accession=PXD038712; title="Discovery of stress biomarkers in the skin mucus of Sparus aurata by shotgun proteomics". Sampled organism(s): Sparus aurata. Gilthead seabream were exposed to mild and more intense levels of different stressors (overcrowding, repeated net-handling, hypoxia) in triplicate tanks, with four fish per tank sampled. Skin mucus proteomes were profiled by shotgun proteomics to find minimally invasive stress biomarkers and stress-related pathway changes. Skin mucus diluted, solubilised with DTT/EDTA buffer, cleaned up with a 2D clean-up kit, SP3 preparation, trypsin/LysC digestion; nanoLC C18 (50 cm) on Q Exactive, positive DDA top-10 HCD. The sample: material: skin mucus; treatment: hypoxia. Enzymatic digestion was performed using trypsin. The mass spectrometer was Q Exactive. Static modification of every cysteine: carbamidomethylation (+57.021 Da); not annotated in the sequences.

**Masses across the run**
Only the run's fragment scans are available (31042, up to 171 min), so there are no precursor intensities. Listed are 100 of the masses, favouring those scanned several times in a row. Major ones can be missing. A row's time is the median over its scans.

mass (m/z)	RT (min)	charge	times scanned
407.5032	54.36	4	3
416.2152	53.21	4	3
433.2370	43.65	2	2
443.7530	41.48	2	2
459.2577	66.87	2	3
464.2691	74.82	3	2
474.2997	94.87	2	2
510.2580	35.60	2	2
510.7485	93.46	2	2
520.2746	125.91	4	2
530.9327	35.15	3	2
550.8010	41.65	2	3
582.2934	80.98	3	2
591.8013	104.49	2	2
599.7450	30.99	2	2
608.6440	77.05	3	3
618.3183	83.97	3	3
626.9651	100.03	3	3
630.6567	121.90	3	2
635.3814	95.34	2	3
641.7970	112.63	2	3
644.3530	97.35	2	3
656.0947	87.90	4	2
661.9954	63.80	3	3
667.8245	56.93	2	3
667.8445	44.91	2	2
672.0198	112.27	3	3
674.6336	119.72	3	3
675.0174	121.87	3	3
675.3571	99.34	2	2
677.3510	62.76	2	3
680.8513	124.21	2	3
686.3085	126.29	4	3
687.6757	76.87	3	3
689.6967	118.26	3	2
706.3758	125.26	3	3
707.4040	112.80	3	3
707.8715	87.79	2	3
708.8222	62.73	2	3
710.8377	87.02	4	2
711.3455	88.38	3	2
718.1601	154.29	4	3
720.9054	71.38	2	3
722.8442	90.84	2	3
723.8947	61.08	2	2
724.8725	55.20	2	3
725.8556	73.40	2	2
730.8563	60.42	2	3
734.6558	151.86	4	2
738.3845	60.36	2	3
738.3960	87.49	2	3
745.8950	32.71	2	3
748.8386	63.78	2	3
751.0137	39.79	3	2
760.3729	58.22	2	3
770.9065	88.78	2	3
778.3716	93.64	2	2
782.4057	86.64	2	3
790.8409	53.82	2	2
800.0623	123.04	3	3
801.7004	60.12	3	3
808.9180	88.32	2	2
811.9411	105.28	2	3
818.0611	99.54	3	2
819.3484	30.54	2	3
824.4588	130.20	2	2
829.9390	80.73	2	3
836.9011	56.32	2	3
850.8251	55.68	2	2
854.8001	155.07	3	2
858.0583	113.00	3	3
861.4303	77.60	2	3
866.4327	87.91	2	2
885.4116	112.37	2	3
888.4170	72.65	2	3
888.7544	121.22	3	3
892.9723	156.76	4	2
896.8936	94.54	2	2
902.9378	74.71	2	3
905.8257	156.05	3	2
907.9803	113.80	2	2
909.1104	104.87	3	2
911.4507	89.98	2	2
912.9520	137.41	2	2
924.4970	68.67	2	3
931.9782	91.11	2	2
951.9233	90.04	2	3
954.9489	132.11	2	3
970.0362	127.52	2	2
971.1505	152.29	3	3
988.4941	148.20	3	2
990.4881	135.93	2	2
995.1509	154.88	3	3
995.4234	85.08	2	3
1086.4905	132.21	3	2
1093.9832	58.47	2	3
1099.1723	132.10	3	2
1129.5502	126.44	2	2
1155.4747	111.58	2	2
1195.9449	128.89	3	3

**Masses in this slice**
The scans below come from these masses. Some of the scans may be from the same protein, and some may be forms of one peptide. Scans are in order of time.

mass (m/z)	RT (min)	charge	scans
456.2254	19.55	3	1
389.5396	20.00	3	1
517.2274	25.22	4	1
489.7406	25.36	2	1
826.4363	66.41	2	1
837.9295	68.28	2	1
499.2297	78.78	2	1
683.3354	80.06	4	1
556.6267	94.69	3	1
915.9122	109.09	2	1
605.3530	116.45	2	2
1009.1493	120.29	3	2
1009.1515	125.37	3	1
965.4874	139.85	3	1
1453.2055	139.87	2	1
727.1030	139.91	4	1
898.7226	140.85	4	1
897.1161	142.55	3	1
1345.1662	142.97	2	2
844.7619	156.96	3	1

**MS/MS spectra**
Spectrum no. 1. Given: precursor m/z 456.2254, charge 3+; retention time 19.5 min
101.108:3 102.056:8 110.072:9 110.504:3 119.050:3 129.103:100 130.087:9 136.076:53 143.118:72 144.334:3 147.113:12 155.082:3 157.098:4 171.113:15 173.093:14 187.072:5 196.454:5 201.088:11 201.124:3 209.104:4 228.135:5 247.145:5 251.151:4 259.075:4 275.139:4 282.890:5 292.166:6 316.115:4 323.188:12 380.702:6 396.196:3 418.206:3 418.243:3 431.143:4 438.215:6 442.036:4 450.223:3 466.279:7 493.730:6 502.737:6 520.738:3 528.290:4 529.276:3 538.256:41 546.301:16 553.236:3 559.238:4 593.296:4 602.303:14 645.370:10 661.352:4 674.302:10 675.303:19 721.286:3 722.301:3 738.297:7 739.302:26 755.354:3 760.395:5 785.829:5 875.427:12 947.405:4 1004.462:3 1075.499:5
What each peak is: y1 at 147.11; y3 at 418.24; y4 at 546.30; y5 at 645.37; y5++ at 323.19; y6 at 760.40; y6++ at 380.70; y7 at 875.43; y7++ at 438.22; y8 at 1004.46; y8++ at 502.74; y9 at 1075.50; y9++ at 538.26; y10++ at 602.30; b2 at 292.17; b6 at 722.30; y1-H2O at 129.10; y1-NH3 at 130.09; y4-H2O at 528.29; y4-NH3 at 529.28; y8-H2O++ at 493.73; y10-H2O++ at 593.30; b2-NH3 at 275.14; parent-H2O+++ at 450.22; int AED at 316.12; int AEDD at 431.14; immonium K at 101.11; immonium E at 102.06; immonium Y at 136.08
First choice: YKAEDDVQRDK [high]

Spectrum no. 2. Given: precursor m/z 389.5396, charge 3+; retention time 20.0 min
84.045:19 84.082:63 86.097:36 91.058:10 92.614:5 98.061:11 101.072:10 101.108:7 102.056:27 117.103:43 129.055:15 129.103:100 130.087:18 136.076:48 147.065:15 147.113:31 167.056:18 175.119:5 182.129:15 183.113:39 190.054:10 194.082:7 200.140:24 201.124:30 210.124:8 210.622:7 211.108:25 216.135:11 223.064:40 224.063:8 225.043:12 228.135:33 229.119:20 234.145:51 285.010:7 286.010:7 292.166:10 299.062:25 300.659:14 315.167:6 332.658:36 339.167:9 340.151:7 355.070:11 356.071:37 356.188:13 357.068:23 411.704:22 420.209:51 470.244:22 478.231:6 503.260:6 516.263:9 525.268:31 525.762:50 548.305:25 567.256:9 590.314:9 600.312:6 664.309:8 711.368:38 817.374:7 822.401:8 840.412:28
What each peak is: y1 at 147.11; y2 at 234.15; y4 at 420.21; y5 at 548.31; y6 at 711.37; y6++ at 356.19; y7 at 840.41; y8++ at 470.24; b2 at 228.14; y1-H2O at 129.10; y1-NH3 at 130.09; y2-H2O at 216.14; y7-H2O at 822.40; y7-H2O++ at 411.70; y9-H2O++ at 525.27; y9-NH3++ at 525.76; b2-H2O at 210.12; b2-NH3 at 211.11; a2 at 200.14; int KGE at 315.17; int EYKG at 478.23; immonium E-H2O at 84.05; immonium K-NH3 at 84.08; immonium Q at 101.07; immonium K at 101.11; immonium E at 102.06; immonium Y at 136.08
First choice: VQVEYKGESK [high]

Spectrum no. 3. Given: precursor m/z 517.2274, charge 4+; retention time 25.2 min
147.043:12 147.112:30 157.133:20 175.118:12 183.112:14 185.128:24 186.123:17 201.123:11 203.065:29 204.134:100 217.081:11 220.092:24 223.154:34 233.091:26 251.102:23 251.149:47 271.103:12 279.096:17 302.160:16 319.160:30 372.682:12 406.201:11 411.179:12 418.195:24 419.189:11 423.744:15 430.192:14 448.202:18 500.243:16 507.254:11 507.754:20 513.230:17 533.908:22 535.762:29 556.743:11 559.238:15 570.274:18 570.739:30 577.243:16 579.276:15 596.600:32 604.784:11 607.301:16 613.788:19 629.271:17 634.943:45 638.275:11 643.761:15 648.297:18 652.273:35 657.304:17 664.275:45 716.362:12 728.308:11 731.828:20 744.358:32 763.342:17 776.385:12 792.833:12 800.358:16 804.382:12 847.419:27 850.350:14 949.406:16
What each peak is: y1 at 147.11; y2 at 204.13; y3 at 319.16; y4 at 448.20; y5 at 577.24; y6 at 664.28; y7 at 763.34; y9 at 949.41; y13++ at 731.83; y14++ at 800.36; y14+++ at 533.91; y16+++ at 596.60; y17+++ at 634.94; b2 at 279.10; b9++ at 559.24; b11++ at 652.27; y2-H2O at 186.12; y4-H2O at 430.19; b11-NH3++ at 643.76; a2 at 251.10
First choice: YDSTHGRYHGEVSEEDGK [high]

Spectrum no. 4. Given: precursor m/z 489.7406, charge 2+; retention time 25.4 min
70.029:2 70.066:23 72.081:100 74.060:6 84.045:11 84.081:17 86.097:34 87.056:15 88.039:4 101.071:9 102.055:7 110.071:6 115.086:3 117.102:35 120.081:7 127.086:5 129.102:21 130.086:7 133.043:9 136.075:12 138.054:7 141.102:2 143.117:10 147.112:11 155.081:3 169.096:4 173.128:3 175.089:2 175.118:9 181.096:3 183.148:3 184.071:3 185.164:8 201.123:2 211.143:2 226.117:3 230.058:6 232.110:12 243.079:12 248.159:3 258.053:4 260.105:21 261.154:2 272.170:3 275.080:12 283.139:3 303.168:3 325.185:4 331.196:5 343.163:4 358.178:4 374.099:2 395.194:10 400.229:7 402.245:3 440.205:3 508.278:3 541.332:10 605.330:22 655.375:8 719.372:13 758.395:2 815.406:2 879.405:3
What each peak is: y1 at 147.11; y2 at 248.16; y3 at 395.19; y4 at 508.28; y5 at 605.33; y5++ at 303.17; y6 at 719.37; y7 at 879.41; y7++ at 440.21; b2 at 260.11; y1-H2O at 129.10; y1-NH3 at 130.09; y3-CH4SO at 331.20; y5-CH4SO at 541.33; y6-CH4SO at 655.38; y7-CH4SO at 815.41; a2 at 232.11; int PI-CO at 183.15; int PI at 211.14; int CN at 275.08; int NPI at 325.19; int PIM(+15.99) at 358.18; immonium P at 70.07; immonium V at 72.08; immonium T at 74.06; immonium K-NH3 at 84.08; immonium L/I at 86.10; immonium N at 87.06; immonium C(cam) at 133.04
First choice: VCNPIM(+15.99)TK [high]

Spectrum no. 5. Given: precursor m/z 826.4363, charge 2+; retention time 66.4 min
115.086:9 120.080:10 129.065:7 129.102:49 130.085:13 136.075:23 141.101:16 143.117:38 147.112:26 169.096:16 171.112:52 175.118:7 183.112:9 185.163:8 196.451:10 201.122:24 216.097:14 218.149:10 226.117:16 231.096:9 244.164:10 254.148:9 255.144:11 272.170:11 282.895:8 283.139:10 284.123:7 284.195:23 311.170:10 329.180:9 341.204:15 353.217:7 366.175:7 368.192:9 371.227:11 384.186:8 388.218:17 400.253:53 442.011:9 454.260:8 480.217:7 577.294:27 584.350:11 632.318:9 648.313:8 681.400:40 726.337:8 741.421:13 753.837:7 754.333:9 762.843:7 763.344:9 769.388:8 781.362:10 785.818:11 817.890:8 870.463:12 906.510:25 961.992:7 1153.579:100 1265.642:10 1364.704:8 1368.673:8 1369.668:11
What each peak is: y1 at 147.11; y4 at 400.25; y8 at 741.42; y9 at 870.46; y12 at 1153.58; y12++ at 577.29; y14 at 1368.67; b2 at 171.11; b3 at 284.20; b4 at 371.23; y1-H2O at 129.10; y1-NH3 at 130.09; y13-H2O++ at 632.32; b4-H2O at 353.22; a2 at 143.12; int PGV at 254.15; int PAD at 284.12; int ISQ-H2O at 311.17; int ISQ at 329.18; int SQPA at 384.19; y14 13C at 1369.67
First choice: AVISQPADEGNGLPGVK [high]

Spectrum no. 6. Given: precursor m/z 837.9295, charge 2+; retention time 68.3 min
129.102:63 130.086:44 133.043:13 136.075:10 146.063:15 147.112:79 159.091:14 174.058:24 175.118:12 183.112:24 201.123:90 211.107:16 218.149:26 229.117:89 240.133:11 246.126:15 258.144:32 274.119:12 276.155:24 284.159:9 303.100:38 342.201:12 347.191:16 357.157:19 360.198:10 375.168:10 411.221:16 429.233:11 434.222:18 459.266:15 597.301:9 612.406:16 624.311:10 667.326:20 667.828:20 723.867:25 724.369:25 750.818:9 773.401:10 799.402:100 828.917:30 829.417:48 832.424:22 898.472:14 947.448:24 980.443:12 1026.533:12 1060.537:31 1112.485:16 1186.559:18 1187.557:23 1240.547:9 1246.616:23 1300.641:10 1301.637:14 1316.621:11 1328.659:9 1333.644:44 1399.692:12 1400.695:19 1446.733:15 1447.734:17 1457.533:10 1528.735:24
What each peak is: y1 at 147.11; y2 at 276.16; y3 at 347.19; y4 at 434.22; y7 at 832.42; y8 at 947.45; y9 at 1060.54; y10 at 1246.62; y11 at 1333.64; y11++ at 667.33; y12 at 1446.73; y12++ at 723.87; y13++ at 773.40; b2 at 229.12; b3 at 342.20; b4 at 429.23; b11 at 1328.66; b12 at 1399.69; b13 at 1528.74; y1-H2O at 129.10; y1-NH3 at 130.09; y2-H2O at 258.14; y11-NH3 at 1316.62; b2-H2O at 211.11; b4-H2O at 411.22; b5-H2O at 597.30; a2 at 201.12; parent-H2O++ at 828.92; parent-NH3++ at 829.42; int SW at 274.12; immonium W at 159.09; y11++ 13C at 667.83; y12++ 13C at 724.37; b12 13C at 1400.70; y12 13C at 1447.73
First choice: EVISWLDRNQSAEK [high]

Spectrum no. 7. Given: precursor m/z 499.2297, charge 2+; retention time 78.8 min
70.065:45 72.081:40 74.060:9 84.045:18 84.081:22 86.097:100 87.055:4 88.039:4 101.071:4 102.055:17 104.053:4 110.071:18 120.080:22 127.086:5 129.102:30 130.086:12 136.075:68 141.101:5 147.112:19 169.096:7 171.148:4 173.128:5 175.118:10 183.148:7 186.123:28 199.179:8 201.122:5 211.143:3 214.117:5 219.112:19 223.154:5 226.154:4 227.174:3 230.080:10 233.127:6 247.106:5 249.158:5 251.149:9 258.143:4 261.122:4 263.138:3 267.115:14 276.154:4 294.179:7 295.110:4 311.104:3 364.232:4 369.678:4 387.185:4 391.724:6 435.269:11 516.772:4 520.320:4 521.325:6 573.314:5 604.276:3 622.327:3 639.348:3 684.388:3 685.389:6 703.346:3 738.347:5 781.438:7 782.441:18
What each peak is: y1 at 147.11; y2 at 294.18; y4 at 604.28; y5 at 703.35; b2 at 295.11; y1-H2O at 129.10; y1-NH3 at 130.09; y5-CH4SO at 639.35; a2 at 267.12; immonium V at 72.08; immonium K-NH3 at 84.08; immonium M at 104.05; immonium F at 120.08; immonium Y at 136.08
First choice: YMVYM(+15.99)FK [high]

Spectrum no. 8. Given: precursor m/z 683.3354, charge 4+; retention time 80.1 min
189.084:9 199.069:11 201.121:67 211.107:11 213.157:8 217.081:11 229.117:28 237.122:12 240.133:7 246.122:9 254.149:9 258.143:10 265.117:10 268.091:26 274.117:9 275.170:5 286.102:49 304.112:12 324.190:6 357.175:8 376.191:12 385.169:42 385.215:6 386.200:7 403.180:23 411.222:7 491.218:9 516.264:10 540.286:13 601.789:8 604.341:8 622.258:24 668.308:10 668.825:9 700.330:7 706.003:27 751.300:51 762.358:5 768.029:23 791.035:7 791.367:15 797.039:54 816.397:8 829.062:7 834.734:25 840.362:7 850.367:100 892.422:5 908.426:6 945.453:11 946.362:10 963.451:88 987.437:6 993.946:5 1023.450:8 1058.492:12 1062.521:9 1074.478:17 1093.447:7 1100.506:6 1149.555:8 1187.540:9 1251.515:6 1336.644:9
What each peak is: y2 at 275.17; y4 at 540.29; y6 at 816.40; y8 at 1074.48; y9++ at 601.79; y16+++ at 668.31; y17++ at 1058.49; y17+++ at 706.00; y18+++ at 768.03; y19+++ at 797.04; y20+++ at 834.73; b2 at 229.12; y2-NH3 at 258.14; y3-H2O at 385.22; y3-NH3 at 386.20; b2-H2O at 211.11; b3-H2O at 324.19; b4-H2O at 411.22; a2 at 201.12
First choice: EVISWLDRNQSAEKEEFEHQQK [high]

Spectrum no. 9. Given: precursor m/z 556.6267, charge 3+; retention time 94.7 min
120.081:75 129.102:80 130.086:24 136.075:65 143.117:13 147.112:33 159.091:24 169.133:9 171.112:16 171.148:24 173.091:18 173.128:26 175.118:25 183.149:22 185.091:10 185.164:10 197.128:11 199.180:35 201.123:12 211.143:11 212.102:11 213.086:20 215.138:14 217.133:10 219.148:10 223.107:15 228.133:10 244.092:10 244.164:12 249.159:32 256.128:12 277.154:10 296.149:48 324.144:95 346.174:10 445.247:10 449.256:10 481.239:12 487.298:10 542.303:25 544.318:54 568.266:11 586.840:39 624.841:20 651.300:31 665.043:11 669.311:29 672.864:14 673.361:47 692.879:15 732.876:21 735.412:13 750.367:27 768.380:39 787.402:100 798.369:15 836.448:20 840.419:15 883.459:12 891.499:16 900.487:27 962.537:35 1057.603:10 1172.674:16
What each peak is: y1 at 147.11; y2 at 244.16; y4 at 487.30; y5 at 544.32; y6 at 673.36; y7 at 787.40; y8 at 900.49; y12++ at 672.86; b2 at 324.14; b4 at 568.27; b5 at 669.31; b6 at 768.38; y1-H2O at 129.10; y1-NH3 at 130.09; y8-NH3 at 883.46; b5-H2O at 651.30; b6-H2O at 750.37; a2 at 296.15; int TV-CO at 173.13; int TV at 201.12; int IN at 228.13; int NE at 244.09; int PFT at 346.17; immonium F at 120.08; immonium W at 159.09
First choice: HWPFTVINEGSRPK [high]
Probable co-eluting peptide: LGNPDPIAGVVFRGEK/3 at m/z 556.97, with b2 at 171.11; y6 at 735.41; y8 at 891.50; y9 at 962.54; y11 at 1172.67

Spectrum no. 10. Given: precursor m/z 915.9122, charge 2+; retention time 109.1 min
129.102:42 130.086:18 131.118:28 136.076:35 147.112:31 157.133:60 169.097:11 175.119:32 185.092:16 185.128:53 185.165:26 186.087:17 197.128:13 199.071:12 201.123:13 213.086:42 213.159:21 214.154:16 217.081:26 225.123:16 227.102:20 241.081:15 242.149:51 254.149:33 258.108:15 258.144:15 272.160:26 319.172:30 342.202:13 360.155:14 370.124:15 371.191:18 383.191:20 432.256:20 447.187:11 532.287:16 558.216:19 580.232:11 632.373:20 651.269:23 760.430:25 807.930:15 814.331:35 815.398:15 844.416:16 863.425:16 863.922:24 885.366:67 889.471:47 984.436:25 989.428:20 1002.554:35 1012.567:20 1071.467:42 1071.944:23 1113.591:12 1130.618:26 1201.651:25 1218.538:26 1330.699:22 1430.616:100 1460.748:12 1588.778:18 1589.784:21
What each peak is: y1 at 175.12; y4 at 580.23; y5 at 651.27; y6 at 814.33; y7 at 885.37; y8 at 984.44; y9 at 1071.47; y10 at 1218.54; y12 at 1430.62; b2 at 185.13; b3 at 272.16; b3-H2O at 254.15; b4-H2O at 383.19; a2 at 157.13; int SVA at 258.14; int PDF at 360.16; int PDFS at 447.19; immonium Y at 136.08
First choice: AISEPDFSVAYANMCR [high]
Probable co-eluting peptide: LQEEEAQLEQSLLSGR/2 at m/z 915.47, with b2 at 242.15; y3 at 319.17; b3 at 371.19; y4 at 432.26; y6 at 632.37; y7 at 760.43; y8 at 889.47; y9 at 1002.55; y10 at 1130.62; y11 at 1201.65; y12 at 1330.70; y14 at 1588.78

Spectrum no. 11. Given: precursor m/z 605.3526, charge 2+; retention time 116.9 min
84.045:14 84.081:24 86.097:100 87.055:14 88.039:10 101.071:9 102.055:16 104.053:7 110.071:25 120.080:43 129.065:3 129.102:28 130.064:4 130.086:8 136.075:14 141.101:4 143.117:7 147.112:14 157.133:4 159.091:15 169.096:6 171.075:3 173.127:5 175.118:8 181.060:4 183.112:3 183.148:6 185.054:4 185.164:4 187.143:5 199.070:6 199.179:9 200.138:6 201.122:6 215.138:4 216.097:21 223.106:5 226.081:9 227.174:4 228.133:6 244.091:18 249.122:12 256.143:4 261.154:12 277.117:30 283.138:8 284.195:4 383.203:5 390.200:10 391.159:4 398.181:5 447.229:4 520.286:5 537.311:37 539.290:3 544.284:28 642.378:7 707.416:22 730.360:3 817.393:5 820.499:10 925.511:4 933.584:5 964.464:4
What each peak is: y1 at 175.12; y5 at 537.31; y7 at 707.42; y8 at 820.50; y9 at 933.58; b2 at 277.12; b3 at 390.20; y5-NH3 at 520.29; a2 at 249.12; int LIG at 284.20; immonium E-H2O at 84.05; immonium L/I at 86.10; immonium E at 102.06; immonium F at 120.08
First choice: FELIGIPPAPR [high]

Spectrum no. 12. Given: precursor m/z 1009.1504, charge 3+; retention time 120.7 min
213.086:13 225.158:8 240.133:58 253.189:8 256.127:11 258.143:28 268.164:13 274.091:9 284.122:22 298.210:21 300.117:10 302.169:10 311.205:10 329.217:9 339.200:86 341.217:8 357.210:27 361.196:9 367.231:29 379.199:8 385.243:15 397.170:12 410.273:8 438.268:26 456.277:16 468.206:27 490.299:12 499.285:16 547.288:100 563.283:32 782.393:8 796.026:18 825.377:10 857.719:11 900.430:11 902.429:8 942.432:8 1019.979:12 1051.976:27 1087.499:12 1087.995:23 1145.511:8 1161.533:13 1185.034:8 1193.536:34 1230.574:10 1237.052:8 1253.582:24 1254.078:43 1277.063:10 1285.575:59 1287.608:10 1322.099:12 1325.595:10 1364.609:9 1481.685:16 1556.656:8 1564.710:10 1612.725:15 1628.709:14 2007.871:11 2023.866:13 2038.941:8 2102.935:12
What each peak is: y3 at 379.20; y5 at 547.29; y7 at 825.38; y11 at 1325.60; y13 at 1481.69; y14 at 1612.73; y18 at 2102.94; y18++ at 1051.98; y19++ at 1087.50; y21++ at 1193.54; y22++ at 1237.05; y23++ at 1285.58; y25++ at 1364.61; b3 at 298.21; b4 at 385.24; b5 at 456.28; y18-CH4SO at 2038.94; y18-CH4SO++ at 1019.98; y21-CH4SO++ at 1161.53; y23-CH4SO++ at 1253.58; y23-NH3++ at 1277.06; b4-H2O at 367.23; b5-H2O at 438.27; int VSA-H2O at 240.13; int SAP at 256.13; int VSA at 258.14; int PDA at 284.12; int SPD at 300.12; int VVSA at 357.21; int PSPD at 397.17; int PSPDA at 468.21; y19++ 13C at 1088.00; y23-CH4SO++ 13C at 1254.08
First choice: VVVSAPSPDAPM(+15.99)FVMGVNEEKYDPATMK [low] / VVVSAPSPDAPMFVM(+15.99)GVNEEKYDPATMK [very low]
The peaks do not settle the modification site.

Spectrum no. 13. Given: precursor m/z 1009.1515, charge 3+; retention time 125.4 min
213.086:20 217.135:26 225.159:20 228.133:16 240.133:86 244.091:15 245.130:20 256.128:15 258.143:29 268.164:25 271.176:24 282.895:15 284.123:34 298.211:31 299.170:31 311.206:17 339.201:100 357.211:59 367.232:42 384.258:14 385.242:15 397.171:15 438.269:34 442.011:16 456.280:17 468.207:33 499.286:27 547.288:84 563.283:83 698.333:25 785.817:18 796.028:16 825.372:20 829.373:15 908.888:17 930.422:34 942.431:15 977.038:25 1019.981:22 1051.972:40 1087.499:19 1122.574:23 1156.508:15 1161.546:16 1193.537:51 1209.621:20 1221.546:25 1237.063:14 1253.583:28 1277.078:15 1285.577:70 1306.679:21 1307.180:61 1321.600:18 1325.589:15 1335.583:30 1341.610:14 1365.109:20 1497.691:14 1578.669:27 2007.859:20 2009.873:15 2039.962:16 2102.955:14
What each peak is: y5 at 547.29; y7 at 825.37; y11 at 1325.59; y18 at 2102.96; y18++ at 1051.97; y19++ at 1087.50; y21++ at 1193.54; y22++ at 1237.06; y23++ at 1285.58; b3 at 298.21; b4 at 385.24; b5 at 456.28; y18-CH4SO++ at 1019.98; y23-CH4SO++ at 1253.58; y23-NH3++ at 1277.08; b4-H2O at 367.23; b5-H2O at 438.27; int VSA-H2O at 240.13; int SAP at 256.13; int VSA at 258.14; int PDA at 284.12; int VVSA at 357.21; int PSPD at 397.17; int PSPDA at 468.21
First choice: VVVSAPSPDAPMFVM(+15.99)GVNEEKYDPATMK [low] / VVVSAPSPDAPMFVMGVNEEKYDPATM(+15.99)K [very low] / VVVSAPSPDAPM(+15.99)FVMGVNEEKYDPATMK [very low]
The peaks do not settle the modification site.

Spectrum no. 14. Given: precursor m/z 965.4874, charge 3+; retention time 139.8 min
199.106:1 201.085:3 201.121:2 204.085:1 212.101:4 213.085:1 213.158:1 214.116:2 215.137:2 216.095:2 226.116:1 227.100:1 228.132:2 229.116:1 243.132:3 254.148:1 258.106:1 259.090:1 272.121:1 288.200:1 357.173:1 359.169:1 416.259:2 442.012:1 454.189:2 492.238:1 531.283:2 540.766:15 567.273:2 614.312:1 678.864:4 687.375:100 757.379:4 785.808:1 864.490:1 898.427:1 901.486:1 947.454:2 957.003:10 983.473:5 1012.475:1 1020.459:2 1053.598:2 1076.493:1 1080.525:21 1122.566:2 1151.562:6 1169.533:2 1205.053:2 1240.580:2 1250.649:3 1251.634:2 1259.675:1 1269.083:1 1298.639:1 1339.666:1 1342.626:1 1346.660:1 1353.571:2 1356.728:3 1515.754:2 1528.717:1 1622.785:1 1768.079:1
What each peak is: y5 at 531.28; y7 at 757.38; y9 at 983.47; y9++ at 492.24; y10 at 1080.53; y10++ at 540.77; y11 at 1151.56; b2 at 201.09; b4 at 357.17; y4-NH3++ at 214.12; b5-H2O at 454.19; b6-H2O at 567.27; b14-NH3 at 1528.72; int AVG at 228.13; int VGD at 272.12
First choice: EAVGDLLDAFKEEQVVAPPEPESAPTR [fairly high]

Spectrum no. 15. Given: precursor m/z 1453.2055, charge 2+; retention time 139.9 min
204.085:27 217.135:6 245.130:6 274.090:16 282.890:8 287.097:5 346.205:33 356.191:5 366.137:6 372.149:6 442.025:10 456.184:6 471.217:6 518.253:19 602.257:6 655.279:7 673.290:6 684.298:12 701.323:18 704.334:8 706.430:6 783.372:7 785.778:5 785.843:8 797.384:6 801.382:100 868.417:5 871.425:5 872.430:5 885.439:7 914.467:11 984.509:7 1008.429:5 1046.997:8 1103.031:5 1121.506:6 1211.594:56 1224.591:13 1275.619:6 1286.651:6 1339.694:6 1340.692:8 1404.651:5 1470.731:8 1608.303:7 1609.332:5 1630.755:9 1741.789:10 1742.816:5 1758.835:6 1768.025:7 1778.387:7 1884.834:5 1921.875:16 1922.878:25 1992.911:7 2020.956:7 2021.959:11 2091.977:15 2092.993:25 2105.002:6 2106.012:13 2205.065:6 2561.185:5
What each peak is: y4 at 346.21; y6 at 518.25; y7 at 704.33; y8 at 801.38; y9 at 914.47; y12 at 1211.59; y13 at 1339.69; y14 at 1470.73; y15 at 1630.76; y17 at 1921.88; y18 at 2020.96; y19 at 2091.98; y20 at 2205.07; y20++ at 1103.03; b2 at 245.13; b7 at 701.32; b9 at 885.44; b10 at 984.51; b12 at 1275.62; b19 at 2105.00; y8-H2O at 783.37; y16-NH3 at 1741.79; b7-NH3 at 684.30; b8-NH3 at 797.38; b9-NH3 at 868.42; a2 at 217.14; int DGN at 287.10; int GNAI at 356.19; int PWGD at 456.18; y13 13C at 1340.69; y17 13C at 1922.88; y18 13C at 2021.96; y19 13C at 2092.99; b19 13C at 2106.01
First choice: LMVDGNAIAVYQCMKPAEIPWGDAGAK [high]

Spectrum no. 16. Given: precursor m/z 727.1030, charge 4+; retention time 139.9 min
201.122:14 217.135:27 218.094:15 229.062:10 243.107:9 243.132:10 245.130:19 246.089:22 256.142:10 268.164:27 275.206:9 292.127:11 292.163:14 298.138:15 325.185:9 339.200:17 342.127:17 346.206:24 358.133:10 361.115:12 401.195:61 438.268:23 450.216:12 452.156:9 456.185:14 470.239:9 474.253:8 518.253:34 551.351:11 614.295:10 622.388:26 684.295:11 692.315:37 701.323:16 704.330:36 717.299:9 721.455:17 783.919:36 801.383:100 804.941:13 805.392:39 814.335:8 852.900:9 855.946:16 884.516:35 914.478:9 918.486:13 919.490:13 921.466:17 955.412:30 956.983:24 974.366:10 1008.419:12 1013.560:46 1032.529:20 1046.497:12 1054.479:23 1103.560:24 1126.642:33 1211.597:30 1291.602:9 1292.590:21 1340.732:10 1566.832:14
Same neutral mass as scan 15, in a different charge state and at about the same time. Recurring here: that scan's b2, b7, y4, y6, y7, y8 and y12.
What each peak is: y4 at 346.21; y6 at 518.25; y7 at 704.33; y8 at 801.38; y8++ at 401.20; y12 at 1211.60; y19++ at 1046.50; b2 at 245.13; b7 at 701.32; y2-NH3 at 201.12; b7-NH3 at 684.30; a2 at 217.14; int GNA at 243.11; int PAE at 298.14; int DGNA at 358.13; int YQC at 452.16; int PWGD at 456.19
First choice: LMVDGNAIAVYQCMKPAEIPWGDAGAK [fairly high]
Probable co-eluting peptide: NMDPLNECVANLLNQSTDK/3 at m/z 726.00, with b2 at 246.09; b3 at 361.12; y4 at 450.22; y6 at 692.32; b7 at 814.34; y8 at 918.49; b8 at 974.37; y9 at 1032.53; y10 at 1103.56

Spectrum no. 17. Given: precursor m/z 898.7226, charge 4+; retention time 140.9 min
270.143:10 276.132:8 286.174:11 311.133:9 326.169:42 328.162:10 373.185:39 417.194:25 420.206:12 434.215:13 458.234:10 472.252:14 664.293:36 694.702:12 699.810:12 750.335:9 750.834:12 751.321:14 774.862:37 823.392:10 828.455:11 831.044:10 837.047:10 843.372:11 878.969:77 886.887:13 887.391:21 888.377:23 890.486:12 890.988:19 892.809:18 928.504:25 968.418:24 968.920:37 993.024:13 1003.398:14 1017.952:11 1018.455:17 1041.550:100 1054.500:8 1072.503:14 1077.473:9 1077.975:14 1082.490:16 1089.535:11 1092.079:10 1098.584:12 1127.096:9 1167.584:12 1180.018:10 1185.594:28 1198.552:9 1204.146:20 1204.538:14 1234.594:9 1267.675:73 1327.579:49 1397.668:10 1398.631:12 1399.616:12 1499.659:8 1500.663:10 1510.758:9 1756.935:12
What each peak is: y4 at 420.21; y11 at 1089.54; y17 at 1756.94; y17++ at 878.97; y18++ at 928.50; y19++ at 993.02; y20++ at 1041.55; y20+++ at 694.70; b10 at 1072.50; b11 at 1185.59; b13 at 1397.67; b14 at 1510.76; b10-H2O at 1054.50; b11-H2O at 1167.58; int IPD at 326.17
First choice: SLLDESKPDSIPDLPEVPTSILRPSGELSVTGDK [fairly high]
Probable co-eluting peptide: IATPFQVYSWTAPQVDHAMDCVR/3 at m/z 898.10, with b3 at 286.17; y3 at 434.22; y6 at 751.32; y7 at 888.38; y8 at 1003.40; y11 at 1327.58; y13 at 1499.66

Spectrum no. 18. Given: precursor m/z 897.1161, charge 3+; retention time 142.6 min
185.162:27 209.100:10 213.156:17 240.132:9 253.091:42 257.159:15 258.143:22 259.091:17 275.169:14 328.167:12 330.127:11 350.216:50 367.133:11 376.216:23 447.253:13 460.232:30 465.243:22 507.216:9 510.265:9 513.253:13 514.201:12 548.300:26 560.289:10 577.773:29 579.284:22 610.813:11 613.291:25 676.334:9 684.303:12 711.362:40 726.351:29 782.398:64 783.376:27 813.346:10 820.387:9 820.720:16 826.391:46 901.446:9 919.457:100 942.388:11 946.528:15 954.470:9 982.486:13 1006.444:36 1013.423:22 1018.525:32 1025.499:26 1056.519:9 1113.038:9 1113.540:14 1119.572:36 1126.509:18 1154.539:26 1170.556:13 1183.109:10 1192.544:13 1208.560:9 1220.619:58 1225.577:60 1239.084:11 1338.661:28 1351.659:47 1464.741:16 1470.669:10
What each peak is: y2 at 275.17; y3 at 376.22; y4 at 447.25; y5 at 548.30; y6 at 711.36; y7 at 782.40; y8 at 919.46; y8++ at 460.23; y9 at 1018.53; y10 at 1119.57; y10++ at 560.29; y11 at 1220.62; y11++ at 610.81; y12 at 1351.66; y12++ at 676.33; y13 at 1464.74; y18++ at 982.49; y20++ at 1113.04; y21++ at 1170.56; y22++ at 1239.08; y22+++ at 826.39; b2 at 213.16; b3 at 350.22; b4 at 465.24; b5 at 579.28; b6 at 726.35; b7 at 783.38; b9 at 1025.50; b9++ at 513.25; b10 at 1154.54; b10++ at 577.77; b11 at 1225.58; b11++ at 613.29; b12 at 1338.66; b17++ at 954.47; y2-H2O at 257.16; y2-NH3 at 258.14; y8-H2O at 901.45; b11-NH3 at 1208.56; a2 at 185.16; int HA at 209.10; int HD at 253.09; int EE at 259.09; int EEA at 330.13; int HDN at 367.13; int HDNF at 514.20; y20++ 13C at 1113.54
First choice: VIHDNFGIEEALMTTVHAYTATQK [high]

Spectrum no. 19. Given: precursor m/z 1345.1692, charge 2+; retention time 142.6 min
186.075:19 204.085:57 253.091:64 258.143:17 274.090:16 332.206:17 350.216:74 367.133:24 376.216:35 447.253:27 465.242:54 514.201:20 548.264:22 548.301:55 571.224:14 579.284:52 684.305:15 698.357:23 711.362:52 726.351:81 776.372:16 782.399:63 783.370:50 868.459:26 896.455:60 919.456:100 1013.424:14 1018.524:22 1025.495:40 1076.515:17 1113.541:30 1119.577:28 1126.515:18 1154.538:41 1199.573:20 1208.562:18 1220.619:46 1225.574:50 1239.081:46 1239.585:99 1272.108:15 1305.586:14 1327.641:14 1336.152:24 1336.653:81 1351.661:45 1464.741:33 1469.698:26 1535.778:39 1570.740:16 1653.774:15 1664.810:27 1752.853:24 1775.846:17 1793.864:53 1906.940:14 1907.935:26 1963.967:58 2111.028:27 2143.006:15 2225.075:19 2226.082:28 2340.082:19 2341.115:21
Same neutral mass as scan 18, in a different charge state and at about the same time. Recurring here: that scan's y7, y8, y9, y10, y11, y12, y13 and y22++.
What each peak is: y3 at 376.22; y4 at 447.25; y5 at 548.30; y6 at 711.36; y7 at 782.40; y8 at 919.46; y9 at 1018.52; y10 at 1119.58; y11 at 1220.62; y12 at 1351.66; y13 at 1464.74; y14 at 1535.78; y15 at 1664.81; y16 at 1793.86; y17 at 1906.94; y18 at 1963.97; y19 at 2111.03; y20 at 2225.08; y21 at 2340.08; y22++ at 1239.08; b3 at 350.22; b4 at 465.24; b5 at 579.28; b6 at 726.35; b7 at 783.37; b8 at 896.46; b9 at 1025.50; b10 at 1154.54; b11 at 1225.57; b13 at 1469.70; b14 at 1570.74; b23++ at 1272.11; y2-NH3 at 258.14; y16-H2O at 1775.85; b3-H2O at 332.21; b15-H2O at 1653.77; b16-H2O at 1752.85; b22-NH3++ at 1199.57; a6 at 698.36; a8 at 868.46; parent-H2O++ at 1336.15; parent-NH3++ at 1336.65; int HD at 253.09; int HDN at 367.13; int HDNF at 514.20; y22++ 13C at 1239.59; y17 13C at 1907.94; y20 13C at 2226.08
First choice: VIHDNFGIEEALMTTVHAYTATQK [high]

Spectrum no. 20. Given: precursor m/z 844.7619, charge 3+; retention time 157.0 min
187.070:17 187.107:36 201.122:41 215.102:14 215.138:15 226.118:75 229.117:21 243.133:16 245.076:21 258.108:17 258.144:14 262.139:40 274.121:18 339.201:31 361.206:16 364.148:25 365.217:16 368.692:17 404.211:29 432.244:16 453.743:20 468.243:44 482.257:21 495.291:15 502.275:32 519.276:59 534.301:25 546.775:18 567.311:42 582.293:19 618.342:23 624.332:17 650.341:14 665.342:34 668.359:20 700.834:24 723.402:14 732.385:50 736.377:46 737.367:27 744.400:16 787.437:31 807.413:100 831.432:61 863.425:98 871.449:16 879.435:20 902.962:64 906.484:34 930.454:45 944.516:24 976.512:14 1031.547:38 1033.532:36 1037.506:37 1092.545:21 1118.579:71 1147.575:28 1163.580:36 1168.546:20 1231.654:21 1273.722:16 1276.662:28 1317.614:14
What each peak is: y2 at 262.14; y3 at 361.21; y4 at 432.24; y5 at 519.28; y6 at 618.34; y7 at 732.39; y8 at 863.43; y9 at 976.51; y10 at 1033.53; y11 at 1147.58; b5 at 495.29; b6 at 624.33; b7 at 723.40; int VSA at 258.14; int PQI at 339.20; int TFD at 364.15; int PQIE at 468.24; int PQIEV at 567.31; int PQIEVT at 668.36
First choice: GVPQIEVTFDIDANGIMNVSAVDK [high]

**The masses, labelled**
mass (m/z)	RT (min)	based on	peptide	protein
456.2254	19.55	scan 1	YKAEDDVQRDK	HSPA8
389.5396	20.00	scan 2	VQVEYKGESK	HSPA8
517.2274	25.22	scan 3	YDSTHGRYHGEVSEEDGK	GAPDHS
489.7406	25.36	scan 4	VCNPIM(+15.99)TK	a variant or close relative of HSPA8
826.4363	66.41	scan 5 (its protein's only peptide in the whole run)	AVISQPADEGNGLPGVK	C19orf47 (rests on one peptide)
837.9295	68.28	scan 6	EVISWLDRNQSAEK	a variant or close relative of HSPA8
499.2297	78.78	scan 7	YMVYM(+15.99)FK	GAPDHS
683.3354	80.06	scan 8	EVISWLDRNQSAEKEEFEHQQK	a variant or close relative of HSPA8
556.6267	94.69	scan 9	HWPFTVINEGSRPK	a variant or close relative of HSPA8
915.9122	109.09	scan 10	AISEPDFSVAYANMCR	EIF4G1
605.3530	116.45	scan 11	FELIGIPPAPR	a variant or close relative of HSPA8
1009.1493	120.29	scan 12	VVVSAPSPDAPM(+15.99)FVMGVNEEKYDPATMK (site uncertain)	GAPDHS
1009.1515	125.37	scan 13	VVVSAPSPDAPMFVM(+15.99)GVNEEKYDPATMK (site uncertain)	GAPDHS
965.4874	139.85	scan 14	EAVGDLLDAFKEEQVVAPPEPESAPTR	EIF4G1
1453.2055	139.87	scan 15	LMVDGNAIAVYQCMKPAEIPWGDAGAK	GAPDHS
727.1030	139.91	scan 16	LMVDGNAIAVYQCMKPAEIPWGDAGAK	GAPDHS
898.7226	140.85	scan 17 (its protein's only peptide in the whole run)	SLLDESKPDSIPDLPEVPTSILRPSGELSVTGDK	CHMP7 (rests on one peptide)
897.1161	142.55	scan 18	VIHDNFGIEEALMTTVHAYTATQK	GAPDHS
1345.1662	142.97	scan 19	VIHDNFGIEEALMTTVHAYTATQK	GAPDHS
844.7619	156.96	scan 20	GVPQIEVTFDIDANGIMNVSAVDK	HSPA8

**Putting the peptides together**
- Scans 1, 2, 4, 6, 8, 9, 11 and 20: 8 peptides of Heat shock protein 8 (HSPA8, A0A671U983) or of its close relatives.
- Scans 3, 7, 12, 13, 15, 16, 18 and 19: 5 peptides of Glyceraldehyde-3-phosphate dehydrogenase (GAPDHS, A0A671WFH9). These scans cover residues 41-92, 118-145 and 163-186 of its 335 residues.
- Scans 10 and 14: 2 peptides of Eukaryotic translation initiation factor 4 gamma 1 (EIF4G1, A0A671XZG8). These scans cover residues 644-670 and 924-939 of its 1745 residues.